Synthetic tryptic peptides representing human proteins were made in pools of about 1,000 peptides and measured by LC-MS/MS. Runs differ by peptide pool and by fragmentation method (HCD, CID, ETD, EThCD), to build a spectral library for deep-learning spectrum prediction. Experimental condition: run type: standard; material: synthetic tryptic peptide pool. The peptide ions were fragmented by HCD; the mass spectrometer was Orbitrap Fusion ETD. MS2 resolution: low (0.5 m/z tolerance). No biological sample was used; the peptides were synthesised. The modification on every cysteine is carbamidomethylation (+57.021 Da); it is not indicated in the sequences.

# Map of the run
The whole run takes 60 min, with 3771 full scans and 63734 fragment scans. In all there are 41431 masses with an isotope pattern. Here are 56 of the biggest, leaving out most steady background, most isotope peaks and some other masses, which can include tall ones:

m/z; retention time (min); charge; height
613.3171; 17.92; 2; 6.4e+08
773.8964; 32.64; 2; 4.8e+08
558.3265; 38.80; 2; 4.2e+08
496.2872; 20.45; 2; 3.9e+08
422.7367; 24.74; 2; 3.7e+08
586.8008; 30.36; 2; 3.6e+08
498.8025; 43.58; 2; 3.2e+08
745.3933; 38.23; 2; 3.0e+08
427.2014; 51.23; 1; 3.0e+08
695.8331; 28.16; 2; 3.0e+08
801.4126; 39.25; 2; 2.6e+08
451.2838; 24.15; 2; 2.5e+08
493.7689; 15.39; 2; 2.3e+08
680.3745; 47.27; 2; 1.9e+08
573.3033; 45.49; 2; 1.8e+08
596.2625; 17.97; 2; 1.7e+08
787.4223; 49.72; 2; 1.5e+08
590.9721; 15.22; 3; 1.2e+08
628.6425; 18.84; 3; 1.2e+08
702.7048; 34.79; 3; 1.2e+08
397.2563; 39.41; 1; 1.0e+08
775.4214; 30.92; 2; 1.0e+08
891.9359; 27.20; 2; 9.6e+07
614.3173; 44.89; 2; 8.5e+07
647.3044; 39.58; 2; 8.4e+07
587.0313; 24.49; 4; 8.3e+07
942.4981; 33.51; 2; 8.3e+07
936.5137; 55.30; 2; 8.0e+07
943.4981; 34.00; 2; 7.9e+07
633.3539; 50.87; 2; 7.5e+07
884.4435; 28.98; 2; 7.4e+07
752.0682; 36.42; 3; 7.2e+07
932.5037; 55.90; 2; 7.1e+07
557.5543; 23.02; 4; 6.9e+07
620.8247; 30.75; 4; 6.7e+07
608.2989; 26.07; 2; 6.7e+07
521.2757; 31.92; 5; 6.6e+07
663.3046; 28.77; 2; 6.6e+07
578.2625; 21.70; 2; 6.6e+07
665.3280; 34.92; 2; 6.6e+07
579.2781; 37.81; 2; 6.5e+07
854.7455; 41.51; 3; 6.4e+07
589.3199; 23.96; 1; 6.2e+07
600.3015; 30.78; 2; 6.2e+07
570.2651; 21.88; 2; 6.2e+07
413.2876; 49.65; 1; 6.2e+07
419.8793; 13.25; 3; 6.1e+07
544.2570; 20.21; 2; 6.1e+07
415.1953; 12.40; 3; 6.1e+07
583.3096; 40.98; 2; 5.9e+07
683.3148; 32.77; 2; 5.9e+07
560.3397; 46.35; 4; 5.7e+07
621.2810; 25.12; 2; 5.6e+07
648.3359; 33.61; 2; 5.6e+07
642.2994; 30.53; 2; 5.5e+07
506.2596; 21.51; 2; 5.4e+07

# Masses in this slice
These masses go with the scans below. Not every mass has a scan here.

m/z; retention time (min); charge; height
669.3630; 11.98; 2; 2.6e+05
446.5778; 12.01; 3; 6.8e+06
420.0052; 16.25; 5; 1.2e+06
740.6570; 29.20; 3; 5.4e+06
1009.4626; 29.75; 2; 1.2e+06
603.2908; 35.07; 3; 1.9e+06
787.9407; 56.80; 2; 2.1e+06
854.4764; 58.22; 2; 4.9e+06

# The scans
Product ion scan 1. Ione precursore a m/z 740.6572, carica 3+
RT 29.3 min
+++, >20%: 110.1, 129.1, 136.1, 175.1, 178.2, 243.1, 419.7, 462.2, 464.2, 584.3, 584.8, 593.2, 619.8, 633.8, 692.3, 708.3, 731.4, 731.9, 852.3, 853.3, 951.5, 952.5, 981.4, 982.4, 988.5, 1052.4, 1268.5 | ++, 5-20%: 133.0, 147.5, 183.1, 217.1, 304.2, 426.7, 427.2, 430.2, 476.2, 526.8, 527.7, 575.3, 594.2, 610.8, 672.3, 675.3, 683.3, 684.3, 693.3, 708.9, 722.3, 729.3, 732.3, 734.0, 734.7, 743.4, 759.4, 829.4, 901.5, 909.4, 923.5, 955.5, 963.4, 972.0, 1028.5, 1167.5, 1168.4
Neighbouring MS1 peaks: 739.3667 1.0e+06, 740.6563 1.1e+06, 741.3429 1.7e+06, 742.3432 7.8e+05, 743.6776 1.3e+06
Explained peaks: 593.2 y4 | 584.3 y9^2 | 692.3 y11^2 | 951.5 b7 | 853.3 y6 | 1268.5 y10 | 982.4 y7 | 952.5 b7 13C | 462.2 y3-18 or y11^3 | 1052.4 b8 | 129.1 y1-18 | 136.1 imm(Y) | 1167.5 y9 | 427.2 y6^2 | 575.3 b4 or y4-18 | 594.2 y4 13C | 1168.4 y9 13C | 963.4 b15^2 | 722.3 y5 | 526.8 b8^2
Top hit: TYYFCTDTGKEMELWM[+15.9949]K with an M+1 precursor - 0.90; TYYFCTDTGKEM[+15.9949]ELWMK with an M+1 precursor - 0.10
The doubt is over which residue is modified.

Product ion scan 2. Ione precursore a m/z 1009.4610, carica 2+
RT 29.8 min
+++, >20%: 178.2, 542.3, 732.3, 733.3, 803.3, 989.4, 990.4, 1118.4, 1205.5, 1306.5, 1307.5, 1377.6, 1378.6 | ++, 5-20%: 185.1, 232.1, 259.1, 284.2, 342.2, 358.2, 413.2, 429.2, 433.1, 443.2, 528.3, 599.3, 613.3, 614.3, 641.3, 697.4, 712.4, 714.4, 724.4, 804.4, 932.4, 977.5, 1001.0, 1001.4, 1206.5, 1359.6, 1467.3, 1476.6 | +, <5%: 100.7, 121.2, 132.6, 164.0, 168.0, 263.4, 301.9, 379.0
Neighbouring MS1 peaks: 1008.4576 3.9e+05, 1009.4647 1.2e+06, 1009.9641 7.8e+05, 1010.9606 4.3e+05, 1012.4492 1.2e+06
Explained peaks: 1377.6 b14 | 1306.5 b13 | 1205.5 y10 | 1307.5 b13 13C | 1118.4 a12 | 1378.6 b14 13C | 1206.5 y10 13C | 641.3 y5 | 284.2 y2 | 712.4 y6 | 528.3 y4
Top hit: VAMAPDGNGGLYCALEDHK - 0.45

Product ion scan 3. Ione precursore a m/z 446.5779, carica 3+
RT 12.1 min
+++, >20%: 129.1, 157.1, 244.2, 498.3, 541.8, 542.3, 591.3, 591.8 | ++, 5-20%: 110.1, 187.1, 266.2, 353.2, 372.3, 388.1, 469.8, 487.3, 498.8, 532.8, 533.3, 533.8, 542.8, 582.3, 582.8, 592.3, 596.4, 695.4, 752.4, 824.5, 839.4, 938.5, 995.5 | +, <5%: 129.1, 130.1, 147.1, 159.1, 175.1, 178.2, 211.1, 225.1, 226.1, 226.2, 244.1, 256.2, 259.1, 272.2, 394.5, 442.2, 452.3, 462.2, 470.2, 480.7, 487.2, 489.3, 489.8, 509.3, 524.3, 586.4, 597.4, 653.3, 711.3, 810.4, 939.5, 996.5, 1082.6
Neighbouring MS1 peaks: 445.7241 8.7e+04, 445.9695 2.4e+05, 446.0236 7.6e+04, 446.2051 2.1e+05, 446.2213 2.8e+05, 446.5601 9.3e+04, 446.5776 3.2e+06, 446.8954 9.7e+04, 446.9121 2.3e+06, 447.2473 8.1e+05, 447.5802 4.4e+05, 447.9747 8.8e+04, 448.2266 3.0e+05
Explained peaks: 129.1 y1-18 | 498.3 y11^2 | 110.1 y2^2 | 582.3 b6-18 | 695.4 b7-18 | 938.5 a10 | 532.8 b11^2 | 372.3 y4 | 995.5 y11 | 272.2 b5^2 | 147.1 y1 | 996.5 y11 13C | 810.4 b8
Top hit: ERGEAGIPGVPGAK - 0.90

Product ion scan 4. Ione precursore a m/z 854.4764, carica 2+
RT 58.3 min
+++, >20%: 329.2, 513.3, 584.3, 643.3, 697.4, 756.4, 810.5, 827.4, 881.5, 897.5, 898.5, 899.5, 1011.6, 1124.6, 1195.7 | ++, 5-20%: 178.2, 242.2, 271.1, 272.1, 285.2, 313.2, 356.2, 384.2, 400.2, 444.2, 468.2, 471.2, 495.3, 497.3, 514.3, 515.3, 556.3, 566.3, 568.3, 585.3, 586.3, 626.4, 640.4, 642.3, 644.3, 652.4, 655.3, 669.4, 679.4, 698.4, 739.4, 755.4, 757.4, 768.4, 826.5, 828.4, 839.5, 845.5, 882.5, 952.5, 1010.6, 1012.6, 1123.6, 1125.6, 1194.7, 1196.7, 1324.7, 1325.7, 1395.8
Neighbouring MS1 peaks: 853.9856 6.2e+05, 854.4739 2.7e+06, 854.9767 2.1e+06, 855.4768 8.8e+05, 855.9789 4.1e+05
Explained peaks: 898.5 y7 | 329.2 b4 | 1011.6 y8 | 697.4 b7 | 1124.6 y9 | 584.3 b6 | 899.5 y7 13C | 810.5 b8 | 881.5 y7-17 | 1012.6 y8 13C | 642.3 y5 | 585.3 y4 | 1125.6 y9 13C | 1123.6 b11 | 698.4 b7 13C | 400.2 a5 | 566.3 b6-18 | 882.5 y7-17 13C | 556.3 a6 | 679.4 b7-18 | 568.3 y4-17 | 845.5 p-18^2
Top hit: ASGLVRLLQQGHRCL - 0.90

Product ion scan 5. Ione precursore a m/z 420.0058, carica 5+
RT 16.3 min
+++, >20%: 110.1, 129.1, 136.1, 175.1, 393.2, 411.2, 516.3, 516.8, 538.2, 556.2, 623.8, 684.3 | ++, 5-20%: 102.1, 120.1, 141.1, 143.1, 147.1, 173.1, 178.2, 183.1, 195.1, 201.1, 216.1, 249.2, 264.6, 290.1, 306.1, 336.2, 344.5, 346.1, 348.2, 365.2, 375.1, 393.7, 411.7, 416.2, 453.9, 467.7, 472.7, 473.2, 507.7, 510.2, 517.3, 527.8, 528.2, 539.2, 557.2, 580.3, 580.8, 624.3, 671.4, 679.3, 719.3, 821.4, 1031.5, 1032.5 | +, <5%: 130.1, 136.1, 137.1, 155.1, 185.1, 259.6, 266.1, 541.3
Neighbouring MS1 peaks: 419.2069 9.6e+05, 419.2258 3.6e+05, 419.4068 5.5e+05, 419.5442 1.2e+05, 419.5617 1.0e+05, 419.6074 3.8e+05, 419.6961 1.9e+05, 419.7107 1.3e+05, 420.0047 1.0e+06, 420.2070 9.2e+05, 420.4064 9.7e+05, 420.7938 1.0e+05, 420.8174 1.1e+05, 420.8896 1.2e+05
Explained peaks: 129.1 y1-18 | 516.3 b10^2 | 556.2 y15^3 | 528.2 b5 | 216.1 b2 | 510.2 b5-18 | 1031.5 b10 | 147.1 y1 | 472.7 b9^2 | 467.7 y8^2 | 1032.5 b10 13C | 259.6 y4^2
Top hit: QSSQPAETDSMSLSEKSRK - 0.55

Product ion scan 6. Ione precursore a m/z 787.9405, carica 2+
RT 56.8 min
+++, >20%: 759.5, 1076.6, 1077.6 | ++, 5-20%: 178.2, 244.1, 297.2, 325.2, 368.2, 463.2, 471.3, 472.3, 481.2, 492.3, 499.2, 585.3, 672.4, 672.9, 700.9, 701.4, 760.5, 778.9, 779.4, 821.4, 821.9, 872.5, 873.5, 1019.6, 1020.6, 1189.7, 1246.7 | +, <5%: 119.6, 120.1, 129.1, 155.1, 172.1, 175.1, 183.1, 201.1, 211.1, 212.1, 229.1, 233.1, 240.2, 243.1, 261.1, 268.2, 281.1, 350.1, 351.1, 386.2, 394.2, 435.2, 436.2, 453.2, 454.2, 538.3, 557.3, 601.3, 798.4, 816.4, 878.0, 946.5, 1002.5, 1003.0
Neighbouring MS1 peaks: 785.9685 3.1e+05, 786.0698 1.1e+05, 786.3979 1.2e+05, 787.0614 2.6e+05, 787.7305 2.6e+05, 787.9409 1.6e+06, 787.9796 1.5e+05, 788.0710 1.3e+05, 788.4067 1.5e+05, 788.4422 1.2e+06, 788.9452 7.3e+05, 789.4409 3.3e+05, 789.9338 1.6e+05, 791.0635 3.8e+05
Explained peaks: 1076.6 y9 | 759.5 y6 | 1077.6 y9 13C | 872.5 y7 | 1019.6 y8 | 471.3 a5 | 760.5 y6 13C | 481.2 b5-18 | 499.2 b5 | 1020.6 y8 13C | 1189.7 y10 | 778.9 p-18^2 | 873.5 y7 13C | 368.2 b4-18 | 585.3 y5-18 | 1002.5 y8-17 | 386.2 b4 | 229.1 y2 | 816.4 b8 | 120.1 imm(F) | 798.4 b8-18 | 211.1 y2-18
Top hit: SAQVLGFLRSWTPL - 0.90

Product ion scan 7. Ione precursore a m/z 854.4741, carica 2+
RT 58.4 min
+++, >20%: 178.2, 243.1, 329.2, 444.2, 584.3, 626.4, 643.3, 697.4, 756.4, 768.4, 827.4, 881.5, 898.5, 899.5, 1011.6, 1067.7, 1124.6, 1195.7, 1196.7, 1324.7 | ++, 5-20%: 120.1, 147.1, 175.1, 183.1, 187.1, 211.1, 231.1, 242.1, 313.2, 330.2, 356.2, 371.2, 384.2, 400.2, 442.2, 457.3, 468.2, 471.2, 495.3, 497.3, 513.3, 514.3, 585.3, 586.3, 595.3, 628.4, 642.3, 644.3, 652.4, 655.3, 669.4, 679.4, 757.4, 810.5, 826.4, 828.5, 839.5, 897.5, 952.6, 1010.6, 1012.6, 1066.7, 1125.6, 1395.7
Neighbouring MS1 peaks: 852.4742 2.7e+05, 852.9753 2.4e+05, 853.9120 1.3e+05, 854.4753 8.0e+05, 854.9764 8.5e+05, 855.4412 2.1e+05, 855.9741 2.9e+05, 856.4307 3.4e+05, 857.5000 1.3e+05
Explained peaks: 1011.6 y10 or b10 | 827.4 a9 | 697.4 b7 or y7 | 1195.7 b12 | 768.4 b8 | 1196.7 b12 13C | 626.4 y6 | 1395.7 y14 | 513.3 y5 | 669.4 a7 | 147.1 y1 | 313.2 b3 | 400.2 b4 | 442.2 y4 | 495.3 y5-18 | 679.4 b7-18
Top hit: SPQSSLPASRALATPPK - 0.70

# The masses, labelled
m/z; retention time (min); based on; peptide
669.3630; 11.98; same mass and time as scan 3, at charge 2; ERGEAGIPGVPGAK
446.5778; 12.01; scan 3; ERGEAGIPGVPGAK
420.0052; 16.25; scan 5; QSSQPAETDSMSLSEKSRK (uncertain)
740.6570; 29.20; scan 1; TYYFCTDTGKEMELWM[+15.9949]K with an M+1 precursor (site uncertain)
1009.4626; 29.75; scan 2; VAMAPDGNGGLYCALEDHK (only a guess)
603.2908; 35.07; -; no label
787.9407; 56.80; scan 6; SAQVLGFLRSWTPL
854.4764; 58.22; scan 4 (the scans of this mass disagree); ASGLVRLLQQGHRCL